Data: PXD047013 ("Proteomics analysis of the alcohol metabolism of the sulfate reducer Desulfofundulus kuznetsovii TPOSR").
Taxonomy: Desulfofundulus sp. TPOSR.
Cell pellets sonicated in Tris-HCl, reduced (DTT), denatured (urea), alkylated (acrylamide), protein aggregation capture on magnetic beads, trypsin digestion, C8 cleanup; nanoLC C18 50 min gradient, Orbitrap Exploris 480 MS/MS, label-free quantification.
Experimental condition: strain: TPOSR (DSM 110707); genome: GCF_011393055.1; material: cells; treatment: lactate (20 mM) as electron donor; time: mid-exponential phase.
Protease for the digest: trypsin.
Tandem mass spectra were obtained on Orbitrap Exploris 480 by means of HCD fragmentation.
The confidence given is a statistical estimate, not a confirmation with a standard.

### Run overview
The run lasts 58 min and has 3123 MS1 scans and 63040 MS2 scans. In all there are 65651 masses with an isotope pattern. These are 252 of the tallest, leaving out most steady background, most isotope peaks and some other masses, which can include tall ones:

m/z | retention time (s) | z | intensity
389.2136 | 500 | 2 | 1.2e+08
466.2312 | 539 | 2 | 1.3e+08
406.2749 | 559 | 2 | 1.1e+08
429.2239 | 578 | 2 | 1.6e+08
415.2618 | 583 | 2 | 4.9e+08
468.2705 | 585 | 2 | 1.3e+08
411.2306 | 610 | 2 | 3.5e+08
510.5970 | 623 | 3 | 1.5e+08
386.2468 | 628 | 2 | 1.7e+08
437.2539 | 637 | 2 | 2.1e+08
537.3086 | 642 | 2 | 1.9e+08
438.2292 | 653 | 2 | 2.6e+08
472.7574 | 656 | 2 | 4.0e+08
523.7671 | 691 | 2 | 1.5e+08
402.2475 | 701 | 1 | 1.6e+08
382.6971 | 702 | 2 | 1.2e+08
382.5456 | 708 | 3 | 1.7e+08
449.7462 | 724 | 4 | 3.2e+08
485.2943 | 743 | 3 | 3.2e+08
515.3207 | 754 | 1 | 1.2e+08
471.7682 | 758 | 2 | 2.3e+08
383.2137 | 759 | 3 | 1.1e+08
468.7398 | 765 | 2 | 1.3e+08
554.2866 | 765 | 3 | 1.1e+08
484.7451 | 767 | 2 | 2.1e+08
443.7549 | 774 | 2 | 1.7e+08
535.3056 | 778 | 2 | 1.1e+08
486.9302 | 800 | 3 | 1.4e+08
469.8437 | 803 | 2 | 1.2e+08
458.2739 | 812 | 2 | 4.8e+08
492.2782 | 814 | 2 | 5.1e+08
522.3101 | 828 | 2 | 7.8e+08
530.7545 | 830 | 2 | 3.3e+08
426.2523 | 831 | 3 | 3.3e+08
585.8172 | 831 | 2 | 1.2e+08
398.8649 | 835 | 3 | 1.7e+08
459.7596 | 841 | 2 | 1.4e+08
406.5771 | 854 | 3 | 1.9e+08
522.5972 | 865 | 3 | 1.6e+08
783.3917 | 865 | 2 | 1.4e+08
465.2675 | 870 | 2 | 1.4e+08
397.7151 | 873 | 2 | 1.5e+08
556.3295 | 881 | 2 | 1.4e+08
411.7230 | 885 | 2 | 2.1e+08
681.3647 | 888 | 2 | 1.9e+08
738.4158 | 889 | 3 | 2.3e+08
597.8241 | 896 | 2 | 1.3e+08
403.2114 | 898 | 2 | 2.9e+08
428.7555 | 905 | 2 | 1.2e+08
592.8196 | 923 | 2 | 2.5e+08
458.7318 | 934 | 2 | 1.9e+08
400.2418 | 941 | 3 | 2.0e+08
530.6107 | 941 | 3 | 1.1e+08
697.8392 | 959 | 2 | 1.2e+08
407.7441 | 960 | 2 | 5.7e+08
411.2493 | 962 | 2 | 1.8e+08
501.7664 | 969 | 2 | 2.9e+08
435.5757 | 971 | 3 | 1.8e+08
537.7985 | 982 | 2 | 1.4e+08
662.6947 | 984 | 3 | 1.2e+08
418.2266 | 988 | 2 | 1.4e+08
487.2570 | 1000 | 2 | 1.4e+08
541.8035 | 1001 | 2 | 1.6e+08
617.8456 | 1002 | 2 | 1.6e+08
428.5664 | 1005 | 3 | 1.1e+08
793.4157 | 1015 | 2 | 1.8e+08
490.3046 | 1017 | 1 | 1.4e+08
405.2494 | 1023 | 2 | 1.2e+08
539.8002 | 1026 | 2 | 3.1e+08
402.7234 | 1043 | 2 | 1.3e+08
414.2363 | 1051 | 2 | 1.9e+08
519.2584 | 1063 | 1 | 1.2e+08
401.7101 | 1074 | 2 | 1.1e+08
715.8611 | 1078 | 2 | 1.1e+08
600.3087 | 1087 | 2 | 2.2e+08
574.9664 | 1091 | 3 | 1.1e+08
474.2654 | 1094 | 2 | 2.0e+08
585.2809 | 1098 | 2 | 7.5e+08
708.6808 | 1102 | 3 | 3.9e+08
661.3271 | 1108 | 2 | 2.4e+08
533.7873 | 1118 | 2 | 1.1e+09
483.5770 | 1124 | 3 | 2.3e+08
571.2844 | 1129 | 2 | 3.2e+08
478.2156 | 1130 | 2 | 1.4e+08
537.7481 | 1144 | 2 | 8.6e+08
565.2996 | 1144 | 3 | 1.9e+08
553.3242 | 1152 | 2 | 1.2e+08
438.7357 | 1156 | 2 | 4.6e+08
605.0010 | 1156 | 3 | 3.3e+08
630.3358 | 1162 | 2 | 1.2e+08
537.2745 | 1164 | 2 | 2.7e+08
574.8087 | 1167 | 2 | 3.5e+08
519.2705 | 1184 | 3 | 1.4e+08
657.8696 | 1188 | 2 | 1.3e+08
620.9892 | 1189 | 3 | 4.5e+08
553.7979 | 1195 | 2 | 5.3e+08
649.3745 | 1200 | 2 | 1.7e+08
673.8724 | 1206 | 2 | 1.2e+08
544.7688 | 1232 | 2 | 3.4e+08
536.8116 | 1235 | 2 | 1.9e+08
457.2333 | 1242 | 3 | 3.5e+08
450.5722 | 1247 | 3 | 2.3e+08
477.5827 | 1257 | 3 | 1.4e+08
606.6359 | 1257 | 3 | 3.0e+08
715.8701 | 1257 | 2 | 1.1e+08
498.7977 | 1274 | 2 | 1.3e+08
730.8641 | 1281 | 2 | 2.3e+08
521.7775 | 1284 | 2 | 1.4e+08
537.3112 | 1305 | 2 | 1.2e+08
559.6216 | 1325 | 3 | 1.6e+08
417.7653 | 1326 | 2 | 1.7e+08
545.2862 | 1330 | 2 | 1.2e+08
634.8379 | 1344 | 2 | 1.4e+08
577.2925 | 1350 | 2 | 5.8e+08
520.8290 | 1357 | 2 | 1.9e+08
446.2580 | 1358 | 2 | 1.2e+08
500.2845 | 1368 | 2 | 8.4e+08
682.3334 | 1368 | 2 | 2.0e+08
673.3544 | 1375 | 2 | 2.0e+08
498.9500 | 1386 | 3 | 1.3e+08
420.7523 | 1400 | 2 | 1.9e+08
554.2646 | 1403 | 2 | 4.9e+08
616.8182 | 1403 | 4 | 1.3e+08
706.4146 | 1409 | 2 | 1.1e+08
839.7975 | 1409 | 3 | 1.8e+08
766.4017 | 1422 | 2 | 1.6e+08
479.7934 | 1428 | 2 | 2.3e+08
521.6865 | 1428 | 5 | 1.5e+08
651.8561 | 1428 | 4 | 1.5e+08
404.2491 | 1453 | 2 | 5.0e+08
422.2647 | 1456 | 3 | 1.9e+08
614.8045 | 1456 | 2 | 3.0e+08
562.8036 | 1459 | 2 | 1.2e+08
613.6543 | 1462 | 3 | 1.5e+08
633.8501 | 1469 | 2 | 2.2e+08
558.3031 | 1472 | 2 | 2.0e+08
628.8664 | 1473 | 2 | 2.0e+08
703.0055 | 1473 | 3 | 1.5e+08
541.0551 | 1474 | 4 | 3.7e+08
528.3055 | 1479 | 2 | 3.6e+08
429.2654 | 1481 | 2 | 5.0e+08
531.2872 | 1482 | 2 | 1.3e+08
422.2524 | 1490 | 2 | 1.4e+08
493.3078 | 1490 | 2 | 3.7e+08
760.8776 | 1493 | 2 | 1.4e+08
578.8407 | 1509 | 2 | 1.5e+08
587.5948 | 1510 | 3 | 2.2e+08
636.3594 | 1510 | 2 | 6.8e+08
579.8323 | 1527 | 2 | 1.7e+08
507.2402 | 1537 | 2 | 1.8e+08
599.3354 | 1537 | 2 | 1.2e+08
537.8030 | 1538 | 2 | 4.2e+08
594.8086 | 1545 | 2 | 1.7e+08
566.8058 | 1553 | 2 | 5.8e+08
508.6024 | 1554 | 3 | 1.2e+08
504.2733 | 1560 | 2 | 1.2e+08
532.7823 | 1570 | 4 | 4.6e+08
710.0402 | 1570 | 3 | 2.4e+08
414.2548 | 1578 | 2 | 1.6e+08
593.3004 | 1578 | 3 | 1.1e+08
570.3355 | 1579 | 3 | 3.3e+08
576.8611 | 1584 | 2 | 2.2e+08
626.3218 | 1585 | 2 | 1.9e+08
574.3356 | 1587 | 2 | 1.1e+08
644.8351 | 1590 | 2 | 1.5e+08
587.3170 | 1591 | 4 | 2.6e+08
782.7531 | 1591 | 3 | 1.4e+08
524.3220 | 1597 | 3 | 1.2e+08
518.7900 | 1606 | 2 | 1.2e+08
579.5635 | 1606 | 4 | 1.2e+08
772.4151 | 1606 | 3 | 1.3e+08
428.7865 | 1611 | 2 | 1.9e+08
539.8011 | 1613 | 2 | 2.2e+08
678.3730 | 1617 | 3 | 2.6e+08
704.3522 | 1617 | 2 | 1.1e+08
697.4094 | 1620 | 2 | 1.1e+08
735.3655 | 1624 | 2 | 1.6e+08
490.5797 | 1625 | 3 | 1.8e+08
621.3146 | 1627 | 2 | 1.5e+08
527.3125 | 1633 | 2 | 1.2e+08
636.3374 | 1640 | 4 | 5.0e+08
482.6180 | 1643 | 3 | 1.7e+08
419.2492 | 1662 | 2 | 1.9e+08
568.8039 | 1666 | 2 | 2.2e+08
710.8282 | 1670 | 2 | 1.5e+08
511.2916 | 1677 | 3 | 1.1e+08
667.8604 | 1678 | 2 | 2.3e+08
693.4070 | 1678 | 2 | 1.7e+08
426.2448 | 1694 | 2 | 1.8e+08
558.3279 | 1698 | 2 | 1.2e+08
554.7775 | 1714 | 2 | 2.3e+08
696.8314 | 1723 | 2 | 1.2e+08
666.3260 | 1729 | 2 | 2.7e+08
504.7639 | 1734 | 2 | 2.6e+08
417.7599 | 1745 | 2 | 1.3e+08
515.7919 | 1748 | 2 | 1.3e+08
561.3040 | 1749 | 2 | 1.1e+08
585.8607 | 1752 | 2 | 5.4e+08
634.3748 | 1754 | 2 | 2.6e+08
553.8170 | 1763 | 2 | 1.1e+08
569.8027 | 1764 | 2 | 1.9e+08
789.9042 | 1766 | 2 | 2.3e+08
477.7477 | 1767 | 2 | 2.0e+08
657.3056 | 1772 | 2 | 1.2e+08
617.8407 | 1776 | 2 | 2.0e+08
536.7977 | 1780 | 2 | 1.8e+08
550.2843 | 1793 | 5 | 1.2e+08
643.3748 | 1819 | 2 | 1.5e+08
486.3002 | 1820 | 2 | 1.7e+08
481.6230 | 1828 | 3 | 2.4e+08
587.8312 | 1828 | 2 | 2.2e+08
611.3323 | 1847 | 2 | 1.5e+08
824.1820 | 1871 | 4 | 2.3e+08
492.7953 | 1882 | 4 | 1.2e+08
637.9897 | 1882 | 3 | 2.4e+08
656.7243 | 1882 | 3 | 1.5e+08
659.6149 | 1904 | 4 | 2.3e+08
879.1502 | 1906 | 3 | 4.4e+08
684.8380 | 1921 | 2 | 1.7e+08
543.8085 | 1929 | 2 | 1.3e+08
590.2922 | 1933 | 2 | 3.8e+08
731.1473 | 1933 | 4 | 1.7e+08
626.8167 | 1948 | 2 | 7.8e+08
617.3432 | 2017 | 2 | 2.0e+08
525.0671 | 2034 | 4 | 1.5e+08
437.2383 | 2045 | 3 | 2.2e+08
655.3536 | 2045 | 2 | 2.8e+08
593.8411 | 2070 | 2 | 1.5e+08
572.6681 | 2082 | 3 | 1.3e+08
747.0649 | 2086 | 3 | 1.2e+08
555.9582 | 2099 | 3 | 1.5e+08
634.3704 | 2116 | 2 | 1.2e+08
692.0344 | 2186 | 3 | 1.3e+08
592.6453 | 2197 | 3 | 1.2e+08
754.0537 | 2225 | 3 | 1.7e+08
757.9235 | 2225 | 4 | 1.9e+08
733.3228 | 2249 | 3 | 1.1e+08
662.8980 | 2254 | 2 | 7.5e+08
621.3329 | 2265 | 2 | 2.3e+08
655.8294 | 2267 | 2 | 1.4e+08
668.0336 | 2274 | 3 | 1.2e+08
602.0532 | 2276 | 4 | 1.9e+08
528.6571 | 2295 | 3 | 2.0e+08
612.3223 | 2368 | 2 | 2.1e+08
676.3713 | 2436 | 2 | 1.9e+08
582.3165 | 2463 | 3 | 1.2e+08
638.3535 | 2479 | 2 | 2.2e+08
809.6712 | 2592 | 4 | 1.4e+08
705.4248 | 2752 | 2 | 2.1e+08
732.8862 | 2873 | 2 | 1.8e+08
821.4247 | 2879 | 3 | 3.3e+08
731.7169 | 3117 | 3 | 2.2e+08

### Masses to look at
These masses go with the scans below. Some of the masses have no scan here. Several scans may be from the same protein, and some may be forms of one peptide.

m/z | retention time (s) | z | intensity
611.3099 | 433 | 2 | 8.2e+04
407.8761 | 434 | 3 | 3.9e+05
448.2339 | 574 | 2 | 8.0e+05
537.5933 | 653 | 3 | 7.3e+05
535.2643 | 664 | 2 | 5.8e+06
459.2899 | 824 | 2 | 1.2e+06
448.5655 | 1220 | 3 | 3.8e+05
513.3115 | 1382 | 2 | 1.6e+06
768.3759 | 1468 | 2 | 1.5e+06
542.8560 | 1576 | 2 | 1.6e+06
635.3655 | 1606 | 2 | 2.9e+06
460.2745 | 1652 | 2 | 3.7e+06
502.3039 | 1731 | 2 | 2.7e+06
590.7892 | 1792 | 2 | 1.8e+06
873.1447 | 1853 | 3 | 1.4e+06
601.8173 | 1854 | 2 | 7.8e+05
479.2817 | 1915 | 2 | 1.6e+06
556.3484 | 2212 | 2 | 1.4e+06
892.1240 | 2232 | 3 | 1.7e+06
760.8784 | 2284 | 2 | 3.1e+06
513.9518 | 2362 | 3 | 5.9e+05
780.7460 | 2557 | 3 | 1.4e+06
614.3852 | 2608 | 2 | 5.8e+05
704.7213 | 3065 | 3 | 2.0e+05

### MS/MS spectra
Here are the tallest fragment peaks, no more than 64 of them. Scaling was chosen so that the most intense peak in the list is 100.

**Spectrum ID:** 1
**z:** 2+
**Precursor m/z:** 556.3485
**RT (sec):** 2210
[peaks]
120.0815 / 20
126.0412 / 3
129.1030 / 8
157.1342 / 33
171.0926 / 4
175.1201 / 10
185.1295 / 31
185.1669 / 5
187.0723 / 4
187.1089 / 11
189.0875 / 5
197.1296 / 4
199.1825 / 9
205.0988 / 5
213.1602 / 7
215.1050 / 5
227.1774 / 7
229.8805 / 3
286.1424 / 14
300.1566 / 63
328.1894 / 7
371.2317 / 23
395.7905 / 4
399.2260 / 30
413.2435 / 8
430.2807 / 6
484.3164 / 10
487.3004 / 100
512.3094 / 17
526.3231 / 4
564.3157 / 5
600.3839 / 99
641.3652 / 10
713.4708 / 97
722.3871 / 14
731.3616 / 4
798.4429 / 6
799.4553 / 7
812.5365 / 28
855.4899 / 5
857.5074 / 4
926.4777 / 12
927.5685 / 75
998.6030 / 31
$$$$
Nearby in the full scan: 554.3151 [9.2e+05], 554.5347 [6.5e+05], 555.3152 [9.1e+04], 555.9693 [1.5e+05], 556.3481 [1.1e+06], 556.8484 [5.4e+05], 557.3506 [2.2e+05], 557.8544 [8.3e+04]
Putative peptide: IADVLLGALAR
Chance of being right: 99%
Source protein: N-methylhydantoinase B (SAMN02745219_00377, A0A1M6BBF4, Desulfofundulus thermosubterraneus)
What each peak is: {"157.1342": "a2", "175.1201": "y1", "185.1295": "b2", "185.1669": "internal VL-CO", "187.0723": "internal AD", "187.1089": "internal DV-CO", "199.1825": "internal LL-CO", "213.1602": "internal VL", "215.1050": "internal DV", "227.1774": "internal LL", "286.1424": "internal ADV", "300.1566": "b3", "328.1894": "internal DVL", "371.2317": "a4", "399.2260": "b4", "430.2807": "y4", "484.3164": "a5", "487.3004": "y5", "512.3094": "b5", "600.3839": "y6", "713.4708": "y7", "812.5365": "y8", "927.5685": "y9", "998.6030": "y10"}

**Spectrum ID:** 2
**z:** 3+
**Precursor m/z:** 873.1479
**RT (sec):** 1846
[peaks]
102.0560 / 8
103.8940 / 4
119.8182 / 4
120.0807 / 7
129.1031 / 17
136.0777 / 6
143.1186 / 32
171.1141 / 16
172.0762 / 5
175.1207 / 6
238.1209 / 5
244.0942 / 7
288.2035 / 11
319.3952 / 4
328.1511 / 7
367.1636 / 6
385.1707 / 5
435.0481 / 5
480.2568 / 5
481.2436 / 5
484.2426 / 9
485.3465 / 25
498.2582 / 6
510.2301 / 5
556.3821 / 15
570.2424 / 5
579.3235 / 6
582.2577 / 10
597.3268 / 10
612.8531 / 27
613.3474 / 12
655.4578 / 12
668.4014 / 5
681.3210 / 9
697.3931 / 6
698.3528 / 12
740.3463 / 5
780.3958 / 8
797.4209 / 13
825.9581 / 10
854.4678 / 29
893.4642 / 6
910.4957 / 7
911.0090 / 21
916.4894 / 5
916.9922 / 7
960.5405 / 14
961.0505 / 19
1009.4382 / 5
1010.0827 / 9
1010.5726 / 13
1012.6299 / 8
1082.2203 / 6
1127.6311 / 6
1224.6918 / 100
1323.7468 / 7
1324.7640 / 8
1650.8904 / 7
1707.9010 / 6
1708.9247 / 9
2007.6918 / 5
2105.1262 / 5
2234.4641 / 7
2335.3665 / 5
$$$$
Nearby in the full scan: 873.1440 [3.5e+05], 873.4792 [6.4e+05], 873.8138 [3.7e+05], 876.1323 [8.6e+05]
Putative peptide: GIENGQVVIGPTEVPDEEVVAPLKK
Chance of being right: 99%
Source protein: Cell fate regulator YaaT, PSP1 superfamily (Controls sporulation, competence, biofilm development) (SAMN02745219_02108, A0A1M6HUS9, Desulfofundulus thermosubterraneus)
What each peak is: {"102.0560": "E immonium", "129.1031": "y1-H2O", "143.1186": "a2", "171.1141": "b2", "244.0942": "internal EN", "328.1511": "internal PTE", "485.3465": "y4", "556.3821": "y5", "570.2424": "internal PDEEV", "582.2577": "b6-NH3", "612.8531": "y11++", "655.4578": "y6", "681.3210": "b7-NH3", "698.3528": "b7", "780.3958": "b8-NH3", "797.4209": "b8", "825.9581": "y15++", "854.4678": "y16++", "893.4642": "b9-NH3", "910.4957": "b9", "911.0090": "y17++", "960.5405": "y18++", "961.0505": "y18++ isotope", "1010.0827": "y19++", "1012.6299": "y9", "1127.6311": "y10", "1224.6918": "y11", "1323.7468": "y12", "1650.8904": "y15", "1707.9010": "y16"}

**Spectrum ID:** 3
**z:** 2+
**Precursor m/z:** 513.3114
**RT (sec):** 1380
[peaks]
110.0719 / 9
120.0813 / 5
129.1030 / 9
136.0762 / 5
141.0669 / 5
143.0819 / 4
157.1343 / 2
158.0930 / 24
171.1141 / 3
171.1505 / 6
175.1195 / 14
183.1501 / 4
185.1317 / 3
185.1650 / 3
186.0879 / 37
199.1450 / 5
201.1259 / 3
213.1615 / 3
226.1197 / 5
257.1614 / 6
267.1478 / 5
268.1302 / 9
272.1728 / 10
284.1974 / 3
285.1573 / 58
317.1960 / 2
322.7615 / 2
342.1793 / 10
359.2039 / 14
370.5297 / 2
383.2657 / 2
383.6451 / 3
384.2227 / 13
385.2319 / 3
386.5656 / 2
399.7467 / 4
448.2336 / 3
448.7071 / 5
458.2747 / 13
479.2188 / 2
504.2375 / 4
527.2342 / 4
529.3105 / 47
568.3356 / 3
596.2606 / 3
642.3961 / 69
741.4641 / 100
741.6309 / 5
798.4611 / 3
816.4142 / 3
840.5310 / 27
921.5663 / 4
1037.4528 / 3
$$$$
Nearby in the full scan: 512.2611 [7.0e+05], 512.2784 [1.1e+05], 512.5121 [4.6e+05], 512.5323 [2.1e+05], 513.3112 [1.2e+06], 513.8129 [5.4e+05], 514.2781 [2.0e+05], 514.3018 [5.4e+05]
Putative peptide: NAVVLAVPSR
Chance of being right: 99%
Source protein: DUF499 domain-containing protein (GFC01_12375, A0A6N7ISI3, Desulfofundulus thermobenzoicus)
What each peak is: {"158.0930": "a2", "171.1141": "internal AV", "171.1505": "internal VV-CO", "175.1195": "y1", "185.1650": "internal VL-CO", "186.0879": "b2", "199.1450": "internal VV", "213.1615": "internal VL", "257.1614": "a3", "267.1478": "b3-H2O", "268.1302": "b3-NH3", "284.1974": "internal VLA", "285.1573": "b3", "342.1793": "y3-NH3", "359.2039": "y3", "383.2657": "internal AVVL", "384.2227": "b4", "458.2747": "y4", "529.3105": "y5", "642.3961": "y6", "741.4641": "y7", "840.5310": "y8"}

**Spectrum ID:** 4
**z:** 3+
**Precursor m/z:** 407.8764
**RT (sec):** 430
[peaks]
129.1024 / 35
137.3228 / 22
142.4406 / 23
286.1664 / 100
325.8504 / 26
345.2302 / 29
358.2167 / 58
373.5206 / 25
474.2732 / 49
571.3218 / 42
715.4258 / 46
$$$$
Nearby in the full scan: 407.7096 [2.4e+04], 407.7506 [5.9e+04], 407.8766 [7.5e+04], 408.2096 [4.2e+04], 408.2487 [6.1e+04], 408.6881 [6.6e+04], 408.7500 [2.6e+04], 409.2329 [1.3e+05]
Putative peptide: NDQRHPEAVR
Chance of being right: 90%
Source protein: Ribonuclease VapC (vapC, A0A1M6AFF5, Desulfofundulus thermosubterraneus)
What each peak is: {"286.1664": "y5++", "345.2302": "y3", "474.2732": "y4", "571.3218": "y5"}

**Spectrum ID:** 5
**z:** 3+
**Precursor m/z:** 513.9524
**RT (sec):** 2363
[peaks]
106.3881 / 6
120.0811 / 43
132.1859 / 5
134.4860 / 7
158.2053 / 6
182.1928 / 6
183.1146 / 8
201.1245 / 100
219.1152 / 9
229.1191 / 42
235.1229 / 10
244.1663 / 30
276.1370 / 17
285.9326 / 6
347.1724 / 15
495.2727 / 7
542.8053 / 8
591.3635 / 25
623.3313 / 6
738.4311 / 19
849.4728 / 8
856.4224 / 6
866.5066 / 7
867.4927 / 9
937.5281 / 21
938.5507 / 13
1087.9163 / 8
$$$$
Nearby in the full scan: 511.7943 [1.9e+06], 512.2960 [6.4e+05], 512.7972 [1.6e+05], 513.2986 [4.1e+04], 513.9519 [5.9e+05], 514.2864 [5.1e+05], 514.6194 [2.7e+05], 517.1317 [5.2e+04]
Putative peptide: DLVGAFAQFPHLPK
Chance of being right: 90%
Source protein: DUF499 domain-containing protein (GFC01_12375, A0A6N7ISI3, Desulfofundulus thermobenzoicus)
What each peak is: {"120.0811": "F immonium", "201.1245": "a2", "219.1152": "internal AF", "229.1191": "b2", "244.1663": "y2", "276.1370": "internal QF", "347.1724": "internal FAQ", "495.2727": "internal FPHL", "542.8053": "y9++", "591.3635": "y5", "738.4311": "y6", "849.4728": "y7-NH3", "937.5281": "y8"}

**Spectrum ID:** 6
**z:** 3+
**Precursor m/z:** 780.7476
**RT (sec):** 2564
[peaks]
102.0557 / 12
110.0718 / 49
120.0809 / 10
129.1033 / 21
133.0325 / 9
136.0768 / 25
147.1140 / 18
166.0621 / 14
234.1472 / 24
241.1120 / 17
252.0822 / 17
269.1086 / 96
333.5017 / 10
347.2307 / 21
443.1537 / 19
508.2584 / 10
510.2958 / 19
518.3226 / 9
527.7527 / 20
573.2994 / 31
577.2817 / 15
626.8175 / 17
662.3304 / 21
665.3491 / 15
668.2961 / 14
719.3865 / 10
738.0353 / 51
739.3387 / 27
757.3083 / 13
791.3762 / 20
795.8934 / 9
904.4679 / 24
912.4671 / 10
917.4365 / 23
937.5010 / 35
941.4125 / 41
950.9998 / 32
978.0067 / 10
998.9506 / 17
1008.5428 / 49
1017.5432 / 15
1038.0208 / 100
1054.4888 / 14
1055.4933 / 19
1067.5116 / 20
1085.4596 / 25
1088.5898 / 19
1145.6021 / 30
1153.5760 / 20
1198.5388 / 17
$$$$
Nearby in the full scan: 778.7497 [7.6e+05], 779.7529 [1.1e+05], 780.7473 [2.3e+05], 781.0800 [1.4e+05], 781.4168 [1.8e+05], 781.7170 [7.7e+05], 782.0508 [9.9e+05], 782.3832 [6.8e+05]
Putative peptide: RQPSADNGDIVVALLEDEATVK
Chance of being right: 90%
Source protein: LexA repressor (lexA, A0A1M6BKH9, Desulfofundulus thermosubterraneus)
What each peak is: {"102.0557": "E immonium", "129.1033": "y1-H2O", "147.1140": "y1", "347.2307": "y3", "527.7527": "b10++", "577.2817": "b11++", "626.8175": "b12++", "662.3304": "y6", "791.3762": "y7", "904.4679": "y8", "941.4125": "b9", "1017.5432": "y9", "1054.4888": "b10", "1088.5898": "y10", "1153.5760": "b11"}
Apparently also in the isolation window: MHC[+71.0371]SNLAADALHAAIQDYLSK/3 at m/z 781.71, with y2 234.1472, b2 269.1086, b3 443.1537, y4 510.2958, y8 937.5010, y9 1008.5428, b10 1085.4596, y10 1145.6021, b11 1198.5388

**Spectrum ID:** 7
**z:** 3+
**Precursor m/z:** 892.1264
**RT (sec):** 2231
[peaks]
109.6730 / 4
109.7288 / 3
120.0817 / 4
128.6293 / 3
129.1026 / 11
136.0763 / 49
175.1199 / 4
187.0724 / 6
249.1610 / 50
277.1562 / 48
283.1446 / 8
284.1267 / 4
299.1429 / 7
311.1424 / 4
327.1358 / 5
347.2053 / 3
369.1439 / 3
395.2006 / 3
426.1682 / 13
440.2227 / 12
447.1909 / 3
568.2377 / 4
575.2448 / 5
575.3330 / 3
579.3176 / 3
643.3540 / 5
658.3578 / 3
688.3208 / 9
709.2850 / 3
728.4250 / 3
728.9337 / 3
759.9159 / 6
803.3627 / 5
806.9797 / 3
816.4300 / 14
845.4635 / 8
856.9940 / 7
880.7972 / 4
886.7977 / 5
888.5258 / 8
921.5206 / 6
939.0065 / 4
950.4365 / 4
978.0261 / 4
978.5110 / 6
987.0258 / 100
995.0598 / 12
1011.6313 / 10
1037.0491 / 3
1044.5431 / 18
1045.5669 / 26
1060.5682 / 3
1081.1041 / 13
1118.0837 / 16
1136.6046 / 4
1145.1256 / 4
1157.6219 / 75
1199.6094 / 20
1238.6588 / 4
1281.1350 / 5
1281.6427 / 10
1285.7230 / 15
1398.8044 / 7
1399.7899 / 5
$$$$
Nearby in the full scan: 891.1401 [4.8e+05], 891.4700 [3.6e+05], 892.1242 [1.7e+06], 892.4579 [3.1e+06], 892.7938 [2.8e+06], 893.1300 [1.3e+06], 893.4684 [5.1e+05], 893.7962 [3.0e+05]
Putative peptide: IYYFDPGEYQLKPGDTVIVETAR
Chance of being right: 99%
Source protein: Cell fate regulator YaaT, PSP1 superfamily (Controls sporulation, competence, biofilm development) (SAMN02745219_02108, A0A1M6HUS9, Desulfofundulus thermosubterraneus)
What each peak is: {"120.0817": "F immonium", "136.0763": "Y immonium", "175.1199": "y1", "187.0724": "internal GE", "249.1610": "a2", "277.1562": "b2", "283.1446": "internal YF-CO", "284.1267": "internal PGE", "299.1429": "internal YY-CO", "311.1424": "internal YF", "327.1358": "internal YY", "347.2053": "y3", "426.1682": "internal YFD", "440.2227": "b3", "447.1909": "internal PGEY", "579.3176": "y11++", "643.3540": "y12++", "845.4635": "y15++", "888.5258": "y8", "978.0261": "y18-H2O++", "978.5110": "y18-NH3++", "987.0258": "y18++", "1044.5431": "y19++", "1060.5682": "y10", "1118.0837": "y20++", "1157.6219": "y11", "1199.6094": "y21++", "1281.1350": "y22++", "1281.6427": "y22++ isotope", "1285.7230": "y12", "1398.8044": "y13"}

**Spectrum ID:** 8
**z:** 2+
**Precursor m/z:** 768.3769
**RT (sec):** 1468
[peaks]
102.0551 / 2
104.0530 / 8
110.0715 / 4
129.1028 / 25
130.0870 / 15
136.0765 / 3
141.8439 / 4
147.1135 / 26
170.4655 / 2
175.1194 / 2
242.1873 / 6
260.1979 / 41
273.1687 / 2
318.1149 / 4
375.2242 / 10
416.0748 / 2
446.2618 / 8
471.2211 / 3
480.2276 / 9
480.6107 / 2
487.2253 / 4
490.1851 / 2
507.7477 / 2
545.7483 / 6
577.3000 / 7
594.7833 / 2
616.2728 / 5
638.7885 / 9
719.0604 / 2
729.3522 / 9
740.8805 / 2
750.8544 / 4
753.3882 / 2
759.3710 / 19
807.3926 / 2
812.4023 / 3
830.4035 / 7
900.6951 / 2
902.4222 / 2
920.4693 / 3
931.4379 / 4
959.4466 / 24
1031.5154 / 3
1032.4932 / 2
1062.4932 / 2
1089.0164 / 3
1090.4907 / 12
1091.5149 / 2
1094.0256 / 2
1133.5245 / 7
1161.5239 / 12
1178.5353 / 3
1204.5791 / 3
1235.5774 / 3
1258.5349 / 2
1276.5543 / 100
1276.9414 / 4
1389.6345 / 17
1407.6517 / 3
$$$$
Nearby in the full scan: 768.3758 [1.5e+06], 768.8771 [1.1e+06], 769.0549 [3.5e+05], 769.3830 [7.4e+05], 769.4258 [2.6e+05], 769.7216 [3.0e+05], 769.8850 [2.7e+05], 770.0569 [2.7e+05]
Putative peptide: GSRGEELTEMADLK
Chance of being right: 99%
Source protein: Dihydroorotase (pyrC, A0A1M6BSX6, Desulfofundulus thermosubterraneus)
What each peak is: {"102.0551": "E immonium", "104.0530": "M immonium", "129.1028": "y1-H2O", "130.0870": "y1-NH3", "147.1135": "y1", "242.1873": "y2-H2O", "260.1979": "y2", "273.1687": "a3", "318.1149": "internal MAD", "375.2242": "y3", "446.2618": "y4", "471.2211": "b9-H2O++", "480.2276": "b9++", "487.2253": "b5", "545.7483": "b10++", "577.3000": "y5", "616.2728": "b6", "638.7885": "b12++", "729.3522": "b7", "759.3710": "p-H2O++", "807.3926": "y7", "812.4023": "b8-H2O", "830.4035": "b8", "920.4693": "y8", "959.4466": "b9", "1031.5154": "y9-H2O", "1032.4932": "y9-NH3", "1062.4932": "a10", "1090.4907": "b10", "1133.5245": "a11", "1161.5239": "b11", "1235.5774": "y11", "1258.5349": "b12-H2O", "1276.5543": "b12", "1389.6345": "b13"}

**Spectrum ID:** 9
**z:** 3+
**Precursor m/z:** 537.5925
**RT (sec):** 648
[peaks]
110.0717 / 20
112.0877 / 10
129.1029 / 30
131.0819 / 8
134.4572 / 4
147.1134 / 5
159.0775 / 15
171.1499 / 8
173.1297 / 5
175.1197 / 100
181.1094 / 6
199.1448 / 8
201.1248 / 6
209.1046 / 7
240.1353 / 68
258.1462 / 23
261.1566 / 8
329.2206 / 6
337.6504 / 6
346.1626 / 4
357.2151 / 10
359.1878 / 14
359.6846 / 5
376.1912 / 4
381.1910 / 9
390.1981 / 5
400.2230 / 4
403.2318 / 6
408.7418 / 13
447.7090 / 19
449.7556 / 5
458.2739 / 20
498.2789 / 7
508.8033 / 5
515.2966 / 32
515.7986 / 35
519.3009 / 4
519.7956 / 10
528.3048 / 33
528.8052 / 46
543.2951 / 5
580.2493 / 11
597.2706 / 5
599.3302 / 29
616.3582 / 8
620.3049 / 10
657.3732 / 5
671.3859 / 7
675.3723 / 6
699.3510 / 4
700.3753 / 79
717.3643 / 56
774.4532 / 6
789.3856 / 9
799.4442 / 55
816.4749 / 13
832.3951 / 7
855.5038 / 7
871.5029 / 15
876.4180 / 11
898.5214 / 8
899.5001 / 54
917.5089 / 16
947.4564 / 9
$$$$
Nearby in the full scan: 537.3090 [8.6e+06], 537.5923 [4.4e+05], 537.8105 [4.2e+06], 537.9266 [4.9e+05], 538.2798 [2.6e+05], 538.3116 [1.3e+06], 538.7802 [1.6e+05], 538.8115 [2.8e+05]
Putative peptide: HAENQKADPPFDGGK
Chance of being right: 99%
Source protein: Cell fate regulator YaaT, PSP1 superfamily (Controls sporulation, competence, biofilm development) (SAMN02745219_02108, A0A1M6HUS9, Desulfofundulus thermosubterraneus)
What each peak is: {"110.0717": "H immonium", "129.1029": "y1-H2O", "131.0819": "y3++", "147.1134": "y1", "181.1094": "a2", "209.1046": "b2", "261.1566": "y3", "346.1626": "b6-NH3++", "359.1878": "y7++", "381.1910": "b7-H2O++", "390.1981": "b7++", "447.7090": "b8++", "580.2493": "b5", "620.3049": "y6", "699.3510": "y7-H2O", "717.3643": "y7", "832.3951": "y8"}
Apparently also in the isolation window: GTVVTGRVER/2 at m/z 537.31, with b2 159.0775, y1 175.1197, b3 258.1462, b4 357.2151, y3 403.2318, y5 616.3582, b7 671.3859, y7 816.4749, b9 899.5001

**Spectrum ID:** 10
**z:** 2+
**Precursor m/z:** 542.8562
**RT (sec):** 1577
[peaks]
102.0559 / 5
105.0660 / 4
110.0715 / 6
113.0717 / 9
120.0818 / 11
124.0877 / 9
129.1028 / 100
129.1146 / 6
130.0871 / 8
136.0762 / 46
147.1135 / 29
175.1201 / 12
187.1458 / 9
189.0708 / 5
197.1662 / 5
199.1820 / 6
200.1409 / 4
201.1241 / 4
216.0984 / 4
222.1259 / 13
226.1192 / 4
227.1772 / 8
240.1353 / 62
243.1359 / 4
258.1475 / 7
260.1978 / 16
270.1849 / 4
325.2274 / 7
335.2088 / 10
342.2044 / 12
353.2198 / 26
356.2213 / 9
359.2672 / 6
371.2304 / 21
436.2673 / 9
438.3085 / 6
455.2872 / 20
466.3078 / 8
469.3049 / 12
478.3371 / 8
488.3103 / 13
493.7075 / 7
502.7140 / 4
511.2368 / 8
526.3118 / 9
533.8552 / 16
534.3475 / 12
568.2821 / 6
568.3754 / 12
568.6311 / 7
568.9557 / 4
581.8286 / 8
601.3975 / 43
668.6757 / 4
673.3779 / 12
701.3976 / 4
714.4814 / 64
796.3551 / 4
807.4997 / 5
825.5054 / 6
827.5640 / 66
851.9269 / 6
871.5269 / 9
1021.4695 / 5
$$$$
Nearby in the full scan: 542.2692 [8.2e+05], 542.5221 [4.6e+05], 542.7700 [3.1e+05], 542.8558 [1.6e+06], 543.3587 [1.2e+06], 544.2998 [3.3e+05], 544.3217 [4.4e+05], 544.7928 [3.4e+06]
Putative peptide: EKIILEVIK
Chance of being right: 99%
Source protein: LexA repressor (lexA, A0A1M6BKH9, Desulfofundulus thermosubterraneus)
What each peak is: {"102.0559": "a1", "129.1028": "y1-H2O", "130.0871": "y1-NH3", "147.1135": "y1", "199.1820": "internal II-CO", "227.1772": "internal II", "240.1353": "b2-H2O", "243.1359": "internal LE", "258.1475": "b2", "260.1978": "y2", "342.2044": "internal LEV", "353.2198": "b3-H2O", "356.2213": "internal ILE", "359.2672": "y3", "371.2304": "b3", "455.2872": "internal ILEV", "466.3078": "b4-H2O", "469.3049": "internal IILE", "478.3371": "y8++", "488.3103": "y4", "533.8552": "p-H2O++", "534.3475": "p-NH3++", "601.3975": "y5", "714.4814": "y6", "807.4997": "b7-H2O", "825.5054": "b7", "827.5640": "y7"}

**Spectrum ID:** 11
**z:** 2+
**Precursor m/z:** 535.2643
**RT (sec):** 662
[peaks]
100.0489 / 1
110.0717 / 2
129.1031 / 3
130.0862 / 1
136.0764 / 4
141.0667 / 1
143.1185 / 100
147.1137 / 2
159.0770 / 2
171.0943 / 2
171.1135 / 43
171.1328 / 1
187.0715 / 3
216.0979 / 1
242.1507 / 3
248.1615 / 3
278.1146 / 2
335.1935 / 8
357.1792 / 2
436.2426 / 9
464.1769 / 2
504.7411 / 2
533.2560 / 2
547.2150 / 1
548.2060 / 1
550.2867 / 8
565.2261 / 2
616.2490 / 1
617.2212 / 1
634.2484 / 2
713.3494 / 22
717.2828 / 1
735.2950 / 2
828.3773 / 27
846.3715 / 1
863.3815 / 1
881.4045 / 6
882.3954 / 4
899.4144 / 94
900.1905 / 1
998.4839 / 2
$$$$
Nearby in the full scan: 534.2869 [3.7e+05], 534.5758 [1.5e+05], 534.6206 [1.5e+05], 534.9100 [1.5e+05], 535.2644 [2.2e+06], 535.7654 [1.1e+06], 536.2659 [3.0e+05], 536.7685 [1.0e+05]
Putative peptide: AVADYNTSTK
Chance of being right: 99%
Source protein: Dihydroorotase (pyrC, A0A1M6BSX6, Desulfofundulus thermosubterraneus)
What each peak is: {"129.1031": "y1-H2O", "130.0862": "y1-NH3", "136.0764": "Y immonium", "143.1185": "a2", "147.1137": "y1", "159.0770": "internal AD-CO", "171.1135": "b2", "187.0715": "internal AD", "216.0979": "internal NT", "242.1507": "b3", "248.1615": "y2", "278.1146": "internal YN", "335.1935": "y3", "357.1792": "b4", "436.2426": "y4", "464.1769": "internal ADYN", "533.2560": "y5-NH3", "550.2867": "y5", "713.3494": "y6", "828.3773": "y7", "881.4045": "y8-H2O", "882.3954": "y8-NH3", "899.4144": "y8", "998.4839": "y9"}

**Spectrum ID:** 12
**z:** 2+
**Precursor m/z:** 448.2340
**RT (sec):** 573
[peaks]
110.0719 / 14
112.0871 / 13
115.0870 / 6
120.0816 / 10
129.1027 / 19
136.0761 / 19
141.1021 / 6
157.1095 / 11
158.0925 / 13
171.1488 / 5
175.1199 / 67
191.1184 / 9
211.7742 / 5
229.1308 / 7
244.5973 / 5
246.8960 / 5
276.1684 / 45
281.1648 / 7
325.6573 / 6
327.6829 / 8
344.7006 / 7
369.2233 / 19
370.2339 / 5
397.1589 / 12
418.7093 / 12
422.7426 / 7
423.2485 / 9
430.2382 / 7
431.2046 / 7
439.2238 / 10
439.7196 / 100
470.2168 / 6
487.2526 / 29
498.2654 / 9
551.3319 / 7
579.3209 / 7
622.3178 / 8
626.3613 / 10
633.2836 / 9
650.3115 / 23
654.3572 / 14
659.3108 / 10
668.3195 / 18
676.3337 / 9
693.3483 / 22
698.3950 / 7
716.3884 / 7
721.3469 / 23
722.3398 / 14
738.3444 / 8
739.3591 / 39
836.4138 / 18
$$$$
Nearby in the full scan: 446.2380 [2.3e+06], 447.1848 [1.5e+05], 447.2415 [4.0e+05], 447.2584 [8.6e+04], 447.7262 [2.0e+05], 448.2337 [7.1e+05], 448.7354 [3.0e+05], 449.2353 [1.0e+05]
Putative peptide: RAMQYAR
Chance of being right: 95%
Source protein: Dihydroorotase (pyrC, A0A1M6BSX6, Desulfofundulus thermosubterraneus)
What each peak is: {"112.0871": "R-NH3 immonium", "136.0761": "Y immonium", "157.1095": "y1-H2O", "158.0925": "y1-NH3", "175.1199": "y1", "229.1308": "y2-NH3", "325.6573": "b5++", "439.2238": "p-H2O++", "439.7196": "p-NH3++", "470.2168": "b4-NH3", "487.2526": "b4", "622.3178": "a5", "633.2836": "b5-NH3", "650.3115": "b5", "668.3195": "y5", "693.3483": "a6", "721.3469": "b6", "722.3398": "y6-NH3", "739.3591": "y6"}

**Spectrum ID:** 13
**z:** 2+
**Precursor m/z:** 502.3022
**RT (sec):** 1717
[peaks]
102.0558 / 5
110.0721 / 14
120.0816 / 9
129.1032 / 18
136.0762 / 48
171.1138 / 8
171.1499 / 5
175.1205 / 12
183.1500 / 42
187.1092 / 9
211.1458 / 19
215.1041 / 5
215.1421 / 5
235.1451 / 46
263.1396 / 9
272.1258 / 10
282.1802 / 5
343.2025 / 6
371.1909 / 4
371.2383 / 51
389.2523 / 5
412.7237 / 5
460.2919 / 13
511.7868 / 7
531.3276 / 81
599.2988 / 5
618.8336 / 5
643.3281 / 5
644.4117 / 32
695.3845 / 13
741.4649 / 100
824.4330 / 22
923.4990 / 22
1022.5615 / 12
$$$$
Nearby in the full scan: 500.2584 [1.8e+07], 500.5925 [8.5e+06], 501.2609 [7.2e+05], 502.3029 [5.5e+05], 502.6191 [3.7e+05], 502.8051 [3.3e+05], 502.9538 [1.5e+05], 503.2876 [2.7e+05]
Putative peptide: VYPIAALTR
Chance of being right: 99%
Source protein: Dihydroorotase (pyrC, A0A1M6BSX6, Desulfofundulus thermosubterraneus)
What each peak is: {"136.0762": "Y immonium", "175.1205": "y1", "183.1500": "internal PI-CO", "211.1458": "internal PI", "215.1421": "internal LT", "235.1451": "a2", "263.1396": "b2", "282.1802": "internal PIA", "371.2383": "y7++", "389.2523": "y3", "460.2919": "y4", "531.3276": "y5", "644.4117": "y6", "741.4649": "y7"}

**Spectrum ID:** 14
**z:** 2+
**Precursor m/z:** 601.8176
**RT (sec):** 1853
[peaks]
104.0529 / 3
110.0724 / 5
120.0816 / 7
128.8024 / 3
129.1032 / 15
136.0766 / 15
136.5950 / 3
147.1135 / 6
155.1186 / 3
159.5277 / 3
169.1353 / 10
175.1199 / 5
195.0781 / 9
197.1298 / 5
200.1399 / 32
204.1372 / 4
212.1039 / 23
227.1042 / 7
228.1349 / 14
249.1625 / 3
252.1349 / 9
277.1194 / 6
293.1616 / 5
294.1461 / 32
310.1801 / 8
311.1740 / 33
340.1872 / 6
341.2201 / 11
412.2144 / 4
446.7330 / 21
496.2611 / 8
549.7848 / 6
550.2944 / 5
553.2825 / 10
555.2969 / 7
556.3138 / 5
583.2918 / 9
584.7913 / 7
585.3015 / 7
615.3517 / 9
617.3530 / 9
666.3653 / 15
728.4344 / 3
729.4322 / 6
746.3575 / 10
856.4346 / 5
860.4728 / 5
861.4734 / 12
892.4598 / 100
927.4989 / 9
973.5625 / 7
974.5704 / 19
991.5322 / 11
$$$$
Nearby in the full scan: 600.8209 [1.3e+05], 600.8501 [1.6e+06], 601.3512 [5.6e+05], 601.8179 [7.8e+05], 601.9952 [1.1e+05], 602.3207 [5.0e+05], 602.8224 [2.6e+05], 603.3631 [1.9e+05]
Putative peptide: NPVPEIGWYK
Chance of being right: 99%
Source protein: Type 1 glutamine amidotransferase (GFC01_14835, A0A6N7ITX9, Desulfofundulus thermobenzoicus)
What each peak is: {"129.1032": "y1-H2O", "136.0766": "Y immonium", "147.1135": "y1", "169.1353": "internal PV-CO", "195.0781": "b2-NH3", "197.1298": "internal PV", "212.1039": "b2", "227.1042": "internal PE", "293.1616": "b3-H2O", "294.1461": "b3-NH3", "310.1801": "y2", "311.1740": "b3", "340.1872": "internal PEI", "446.7330": "y7++", "496.2611": "y3", "553.2825": "y4", "583.2918": "internal PEIGW", "666.3653": "y5", "746.3575": "internal PEIGWY", "892.4598": "y7", "991.5322": "y8"}

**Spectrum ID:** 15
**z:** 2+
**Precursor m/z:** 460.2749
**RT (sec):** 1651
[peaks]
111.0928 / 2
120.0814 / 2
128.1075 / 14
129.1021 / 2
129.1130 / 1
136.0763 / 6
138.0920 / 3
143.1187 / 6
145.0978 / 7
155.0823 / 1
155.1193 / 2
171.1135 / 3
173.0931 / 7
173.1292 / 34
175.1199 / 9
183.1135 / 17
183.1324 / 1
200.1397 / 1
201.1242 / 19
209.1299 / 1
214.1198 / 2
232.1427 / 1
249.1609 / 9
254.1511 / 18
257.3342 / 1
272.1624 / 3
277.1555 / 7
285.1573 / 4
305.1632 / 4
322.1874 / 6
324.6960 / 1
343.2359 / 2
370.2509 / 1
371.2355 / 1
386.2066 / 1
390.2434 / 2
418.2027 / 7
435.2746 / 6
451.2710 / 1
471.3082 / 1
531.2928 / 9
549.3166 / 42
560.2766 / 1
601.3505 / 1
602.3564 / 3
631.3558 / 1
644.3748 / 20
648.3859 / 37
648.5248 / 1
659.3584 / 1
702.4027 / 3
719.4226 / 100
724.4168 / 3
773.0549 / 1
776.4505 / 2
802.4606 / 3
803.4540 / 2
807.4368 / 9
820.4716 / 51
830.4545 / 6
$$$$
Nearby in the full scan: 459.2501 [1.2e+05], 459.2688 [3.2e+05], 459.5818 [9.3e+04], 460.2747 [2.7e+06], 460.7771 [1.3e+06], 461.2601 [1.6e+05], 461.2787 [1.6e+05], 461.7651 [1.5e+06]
Putative peptide: VTAVNIFR
Chance of being right: 99%
Source protein: Cell fate regulator YaaT, PSP1 superfamily (Controls sporulation, competence, biofilm development) (SAMN02745219_02108, A0A1M6HUS9, Desulfofundulus thermosubterraneus)
What each peak is: {"120.0814": "F immonium", "129.1130": "R immonium", "143.1187": "internal AV-CO", "145.0978": "internal TA-CO", "155.0823": "internal TA-H2O", "171.1135": "internal AV", "173.0931": "internal TA", "173.1292": "a2", "175.1199": "y1", "183.1135": "b2-H2O", "201.1242": "b2", "214.1198": "internal VN", "254.1511": "b3-H2O", "272.1624": "b3", "285.1573": "internal AVN", "305.1632": "y2-NH3", "322.1874": "y2", "324.6960": "y5++", "386.2066": "internal TAVN", "435.2746": "y3", "451.2710": "p-H2O++", "549.3166": "y4", "631.3558": "y5-NH3", "648.3859": "y5", "702.4027": "y6-NH3", "719.4226": "y6", "802.4606": "y7-H2O", "820.4716": "y7"}
Apparently also in the isolation window: IYLLGEGR/2 at m/z 460.77, with y2 232.1427, b2 277.1555, b3 390.2434, y5 531.2928, y6 644.3748, y7 807.4368

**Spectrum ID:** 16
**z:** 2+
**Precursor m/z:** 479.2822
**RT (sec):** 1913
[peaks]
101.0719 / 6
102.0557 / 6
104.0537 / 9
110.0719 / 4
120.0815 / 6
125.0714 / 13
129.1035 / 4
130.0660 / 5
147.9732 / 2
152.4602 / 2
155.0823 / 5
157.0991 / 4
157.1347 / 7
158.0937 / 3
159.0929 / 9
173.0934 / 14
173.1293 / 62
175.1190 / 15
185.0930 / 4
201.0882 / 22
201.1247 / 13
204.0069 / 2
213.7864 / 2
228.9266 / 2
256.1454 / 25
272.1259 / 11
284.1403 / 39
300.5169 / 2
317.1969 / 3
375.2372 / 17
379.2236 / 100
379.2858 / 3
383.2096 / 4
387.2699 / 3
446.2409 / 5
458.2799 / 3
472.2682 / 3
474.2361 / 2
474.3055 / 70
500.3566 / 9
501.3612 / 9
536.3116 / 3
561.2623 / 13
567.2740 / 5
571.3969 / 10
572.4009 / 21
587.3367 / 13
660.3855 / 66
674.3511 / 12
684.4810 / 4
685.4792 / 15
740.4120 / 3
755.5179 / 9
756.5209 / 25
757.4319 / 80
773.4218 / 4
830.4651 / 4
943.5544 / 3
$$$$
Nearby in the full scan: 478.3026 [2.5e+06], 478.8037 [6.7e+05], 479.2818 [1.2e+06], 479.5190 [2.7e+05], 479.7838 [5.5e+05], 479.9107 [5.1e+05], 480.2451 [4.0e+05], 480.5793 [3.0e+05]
Putative peptide: SLPWVTVR
Chance of being right: 98%
Source protein: DUF499 domain-containing protein (GFC01_12375, A0A6N7ISI3, Desulfofundulus thermobenzoicus)
What each peak is: {"158.0937": "y1-NH3", "159.0929": "W immonium", "173.1293": "a2", "175.1190": "y1", "201.1247": "b2", "256.1454": "internal PW-CO", "284.1403": "internal PW", "375.2372": "y3", "379.2236": "y6++", "383.2096": "internal PWV", "474.3055": "y4", "660.3855": "y5", "740.4120": "y6-NH3", "757.4319": "y6"}
Apparently also in the isolation window: AEALALVLR/2 at m/z 478.30, with b2 201.0882, b3 272.1259, y3 387.2699, y4 500.3566, y5 571.3969, y6 684.4810, y7 755.5179

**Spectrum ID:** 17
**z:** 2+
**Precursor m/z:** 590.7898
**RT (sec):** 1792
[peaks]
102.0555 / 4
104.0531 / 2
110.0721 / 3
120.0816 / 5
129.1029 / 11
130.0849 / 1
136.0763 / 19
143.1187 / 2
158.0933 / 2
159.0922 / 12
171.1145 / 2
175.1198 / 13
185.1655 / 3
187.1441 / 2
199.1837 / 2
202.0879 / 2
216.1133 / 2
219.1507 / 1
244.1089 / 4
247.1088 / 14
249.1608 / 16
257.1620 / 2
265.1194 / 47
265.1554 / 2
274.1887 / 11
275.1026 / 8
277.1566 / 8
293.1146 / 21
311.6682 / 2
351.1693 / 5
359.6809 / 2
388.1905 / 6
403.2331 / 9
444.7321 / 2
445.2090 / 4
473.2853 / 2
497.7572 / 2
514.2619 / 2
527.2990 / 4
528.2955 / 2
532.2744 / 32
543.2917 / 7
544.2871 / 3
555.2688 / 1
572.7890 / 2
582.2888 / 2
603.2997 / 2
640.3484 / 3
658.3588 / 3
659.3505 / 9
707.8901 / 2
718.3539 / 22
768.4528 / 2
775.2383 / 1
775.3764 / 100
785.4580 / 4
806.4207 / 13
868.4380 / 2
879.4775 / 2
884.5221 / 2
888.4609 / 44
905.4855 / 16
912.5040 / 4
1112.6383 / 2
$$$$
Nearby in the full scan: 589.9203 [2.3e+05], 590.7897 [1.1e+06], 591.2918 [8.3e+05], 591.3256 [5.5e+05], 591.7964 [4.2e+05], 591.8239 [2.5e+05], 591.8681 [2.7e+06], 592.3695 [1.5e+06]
Putative peptide: EYLGWEEVR
Chance of being right: 99%
Source protein: DUF499 domain-containing protein (GFC01_12375, A0A6N7ISI3, Desulfofundulus thermobenzoicus)
What each peak is: {"102.0555": "a1", "136.0763": "Y immonium", "143.1187": "internal LG-CO", "158.0933": "y1-NH3", "159.0922": "W immonium", "171.1145": "internal LG", "175.1198": "y1", "216.1133": "internal GW-CO", "244.1089": "internal GW", "257.1620": "y2-NH3", "265.1194": "a2", "274.1887": "y2", "275.1026": "b2-H2O", "293.1146": "b2", "351.1693": "y5-NH3++", "359.6809": "y5++", "388.1905": "y6++", "403.2331": "y3", "444.7321": "y7++", "445.2090": "b4-H2O", "514.2619": "y4-H2O", "532.2744": "y4", "718.3539": "y5", "775.3764": "y6", "888.4609": "y7"}
Apparently also in the isolation window: YIVFGEGQIR/2 at m/z 591.32, with b2 277.1566, y4 473.2853, y6 659.3505, y7 806.4207, y8 905.4855

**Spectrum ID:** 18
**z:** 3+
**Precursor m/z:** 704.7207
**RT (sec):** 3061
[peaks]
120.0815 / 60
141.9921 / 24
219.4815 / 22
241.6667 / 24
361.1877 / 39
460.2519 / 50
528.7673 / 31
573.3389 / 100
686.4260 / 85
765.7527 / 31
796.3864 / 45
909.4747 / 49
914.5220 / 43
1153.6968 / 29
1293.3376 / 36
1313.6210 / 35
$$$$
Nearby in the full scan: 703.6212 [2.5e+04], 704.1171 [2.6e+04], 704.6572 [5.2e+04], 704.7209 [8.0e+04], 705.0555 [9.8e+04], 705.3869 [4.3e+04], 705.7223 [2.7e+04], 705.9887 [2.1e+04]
Putative peptide: not identified

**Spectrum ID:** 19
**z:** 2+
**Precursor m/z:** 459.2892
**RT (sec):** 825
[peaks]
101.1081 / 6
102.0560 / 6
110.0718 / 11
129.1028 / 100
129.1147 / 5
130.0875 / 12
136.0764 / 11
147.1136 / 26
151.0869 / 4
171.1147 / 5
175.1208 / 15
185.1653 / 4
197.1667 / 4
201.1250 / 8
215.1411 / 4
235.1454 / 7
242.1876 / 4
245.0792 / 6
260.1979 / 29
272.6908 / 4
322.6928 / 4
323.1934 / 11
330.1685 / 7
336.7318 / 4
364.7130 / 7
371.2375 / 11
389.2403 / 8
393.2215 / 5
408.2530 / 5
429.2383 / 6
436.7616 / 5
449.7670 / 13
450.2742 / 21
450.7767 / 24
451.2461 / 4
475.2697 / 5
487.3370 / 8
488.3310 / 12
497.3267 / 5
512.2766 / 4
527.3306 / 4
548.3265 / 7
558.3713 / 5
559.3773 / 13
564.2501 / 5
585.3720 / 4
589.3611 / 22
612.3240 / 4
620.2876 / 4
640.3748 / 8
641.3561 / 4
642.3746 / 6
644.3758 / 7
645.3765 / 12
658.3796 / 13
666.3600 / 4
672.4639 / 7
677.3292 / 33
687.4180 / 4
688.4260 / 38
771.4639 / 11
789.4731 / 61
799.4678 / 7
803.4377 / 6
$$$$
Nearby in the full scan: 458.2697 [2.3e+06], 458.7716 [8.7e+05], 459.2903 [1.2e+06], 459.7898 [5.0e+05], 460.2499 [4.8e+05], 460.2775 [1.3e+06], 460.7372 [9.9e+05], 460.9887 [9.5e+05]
Putative peptide: KTVTVELK
Chance of being right: 99%
Source protein: Cell fate regulator YaaT, PSP1 superfamily (Controls sporulation, competence, biofilm development) (SAMN02745219_02108, A0A1M6HUS9, Desulfofundulus thermosubterraneus)
What each peak is: {"101.1081": "a1", "102.0560": "E immonium", "129.1028": "y1-H2O", "130.0875": "y1-NH3", "147.1136": "y1", "242.1876": "y2-H2O", "260.1979": "y2", "330.1685": "internal TVE", "389.2403": "y3", "429.2383": "internal VTVE", "450.7767": "p-NH3++", "589.3611": "y5", "640.3748": "b6-H2O", "641.3561": "b6-NH3", "658.3796": "b6", "688.4260": "y6", "771.4639": "b7", "789.4731": "y7"}

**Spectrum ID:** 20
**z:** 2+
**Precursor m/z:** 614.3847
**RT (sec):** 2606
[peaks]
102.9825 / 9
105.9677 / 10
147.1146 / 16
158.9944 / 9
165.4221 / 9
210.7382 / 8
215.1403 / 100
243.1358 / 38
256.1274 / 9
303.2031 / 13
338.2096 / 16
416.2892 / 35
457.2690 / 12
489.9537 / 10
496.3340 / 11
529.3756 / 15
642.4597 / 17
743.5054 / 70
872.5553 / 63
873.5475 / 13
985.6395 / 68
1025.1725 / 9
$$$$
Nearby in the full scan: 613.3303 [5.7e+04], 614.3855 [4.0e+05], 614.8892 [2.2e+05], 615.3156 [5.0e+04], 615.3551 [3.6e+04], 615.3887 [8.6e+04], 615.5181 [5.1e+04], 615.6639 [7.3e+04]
Putative peptide: EILETLILGVK
Chance of being right: 99%
Source protein: DUF499 domain-containing protein (GFC01_12375, A0A6N7ISI3, Desulfofundulus thermobenzoicus)
What each peak is: {"147.1146": "y1", "215.1403": "a2", "243.1358": "b2", "303.2031": "y3", "338.2096": "b3-H2O", "416.2892": "y4", "457.2690": "internal ILET", "529.3756": "y5", "642.4597": "y6", "743.5054": "y7", "872.5553": "y8", "985.6395": "y9"}

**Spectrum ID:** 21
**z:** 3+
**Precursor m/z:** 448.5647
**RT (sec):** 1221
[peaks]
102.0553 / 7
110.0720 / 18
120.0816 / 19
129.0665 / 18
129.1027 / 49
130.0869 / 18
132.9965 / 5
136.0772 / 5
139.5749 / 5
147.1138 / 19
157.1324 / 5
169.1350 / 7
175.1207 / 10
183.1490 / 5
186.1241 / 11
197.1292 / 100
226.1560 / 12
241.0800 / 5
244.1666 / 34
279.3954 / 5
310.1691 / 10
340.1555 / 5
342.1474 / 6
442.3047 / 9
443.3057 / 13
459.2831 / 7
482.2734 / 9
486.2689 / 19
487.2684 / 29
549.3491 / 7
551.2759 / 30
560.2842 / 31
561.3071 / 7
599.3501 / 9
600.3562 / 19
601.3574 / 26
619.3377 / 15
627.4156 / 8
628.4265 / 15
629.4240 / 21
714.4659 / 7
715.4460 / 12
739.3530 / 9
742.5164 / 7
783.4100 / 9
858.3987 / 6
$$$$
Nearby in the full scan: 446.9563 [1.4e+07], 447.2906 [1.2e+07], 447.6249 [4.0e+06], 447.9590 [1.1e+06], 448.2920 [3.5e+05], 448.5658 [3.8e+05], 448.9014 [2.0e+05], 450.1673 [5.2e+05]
Putative peptide: unknown

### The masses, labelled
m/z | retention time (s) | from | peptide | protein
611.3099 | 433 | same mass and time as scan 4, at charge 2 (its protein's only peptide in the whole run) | NDQRHPEAVR | vapC (rests on one peptide)
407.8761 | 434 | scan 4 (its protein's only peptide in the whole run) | NDQRHPEAVR | vapC (rests on one peptide)
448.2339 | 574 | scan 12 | RAMQYAR | pyrC
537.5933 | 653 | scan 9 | HAENQKADPPFDGGK | Cell fate regulator YaaT, PSP1 superfamily (Controls sporulation, competence, biofilm development) (A0A1M6HUS9)
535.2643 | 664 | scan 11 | AVADYNTSTK | pyrC
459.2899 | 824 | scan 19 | KTVTVELK | Cell fate regulator YaaT, PSP1 superfamily (Controls sporulation, competence, biofilm development) (A0A1M6HUS9)
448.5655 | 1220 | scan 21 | not assigned | -
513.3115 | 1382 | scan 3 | NAVVLAVPSR | DUF499 domain-containing protein (A0A6N7ISI3)
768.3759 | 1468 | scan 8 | GSRGEELTEMADLK | pyrC
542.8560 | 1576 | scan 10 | EKIILEVIK | lexA
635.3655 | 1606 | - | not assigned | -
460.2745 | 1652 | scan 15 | VTAVNIFR | Cell fate regulator YaaT, PSP1 superfamily (Controls sporulation, competence, biofilm development) (A0A1M6HUS9)
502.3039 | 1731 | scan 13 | VYPIAALTR | pyrC
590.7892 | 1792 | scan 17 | EYLGWEEVR | DUF499 domain-containing protein (A0A6N7ISI3)
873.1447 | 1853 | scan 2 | GIENGQVVIGPTEVPDEEVVAPLKK | Cell fate regulator YaaT, PSP1 superfamily (Controls sporulation, competence, biofilm development) (A0A1M6HUS9)
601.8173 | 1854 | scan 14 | NPVPEIGWYK | Type 1 glutamine amidotransferase (A0A6N7ITX9)
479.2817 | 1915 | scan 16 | SLPWVTVR | DUF499 domain-containing protein (A0A6N7ISI3)
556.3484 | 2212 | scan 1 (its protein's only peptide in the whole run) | IADVLLGALAR | N-methylhydantoinase B (A0A1M6BBF4) (rests on one peptide)
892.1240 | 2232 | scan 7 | IYYFDPGEYQLKPGDTVIVETAR | Cell fate regulator YaaT, PSP1 superfamily (Controls sporulation, competence, biofilm development) (A0A1M6HUS9)
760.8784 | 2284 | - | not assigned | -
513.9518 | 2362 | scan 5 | DLVGAFAQFPHLPK | DUF499 domain-containing protein (A0A6N7ISI3)
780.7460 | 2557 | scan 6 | RQPSADNGDIVVALLEDEATVK | lexA
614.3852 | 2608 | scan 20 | EILETLILGVK | DUF499 domain-containing protein (A0A6N7ISI3)
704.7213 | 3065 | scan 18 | not assigned | -

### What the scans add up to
- Scans 2, 7, 9, 15 and 19: 5 peptides of Cell fate regulator YaaT, PSP1 superfamily (Controls sporulation, competence, biofilm development) (SAMN02745219_02108, A0A1M6HUS9, Desulfofundulus thermosubterraneus). These scans cover residues 16-63, 236-251 and 294-308 of its 308 residues.
- Scans 3, 5, 16, 17 and 20: 5 peptides of DUF499 domain-containing protein (GFC01_12375, A0A6N7ISI3, Desulfofundulus thermobenzoicus). These scans cover residues 633-642, 654-662, 763-776, 782-792 and 974-981 of its 1104 residues.
- Scans 6 and 10: 2 peptides of LexA repressor (lexA, A0A1M6BKH9, Desulfofundulus thermosubterraneus). These scans cover residues 9-17 and 142-163 of its 202 residues.
- Scans 8, 11, 12 and 13: 4 peptides of Dihydroorotase (pyrC, A0A1M6BSX6, Desulfofundulus thermosubterraneus). These scans cover residues 121-143, 165-171 and 268-277 of its 431 residues.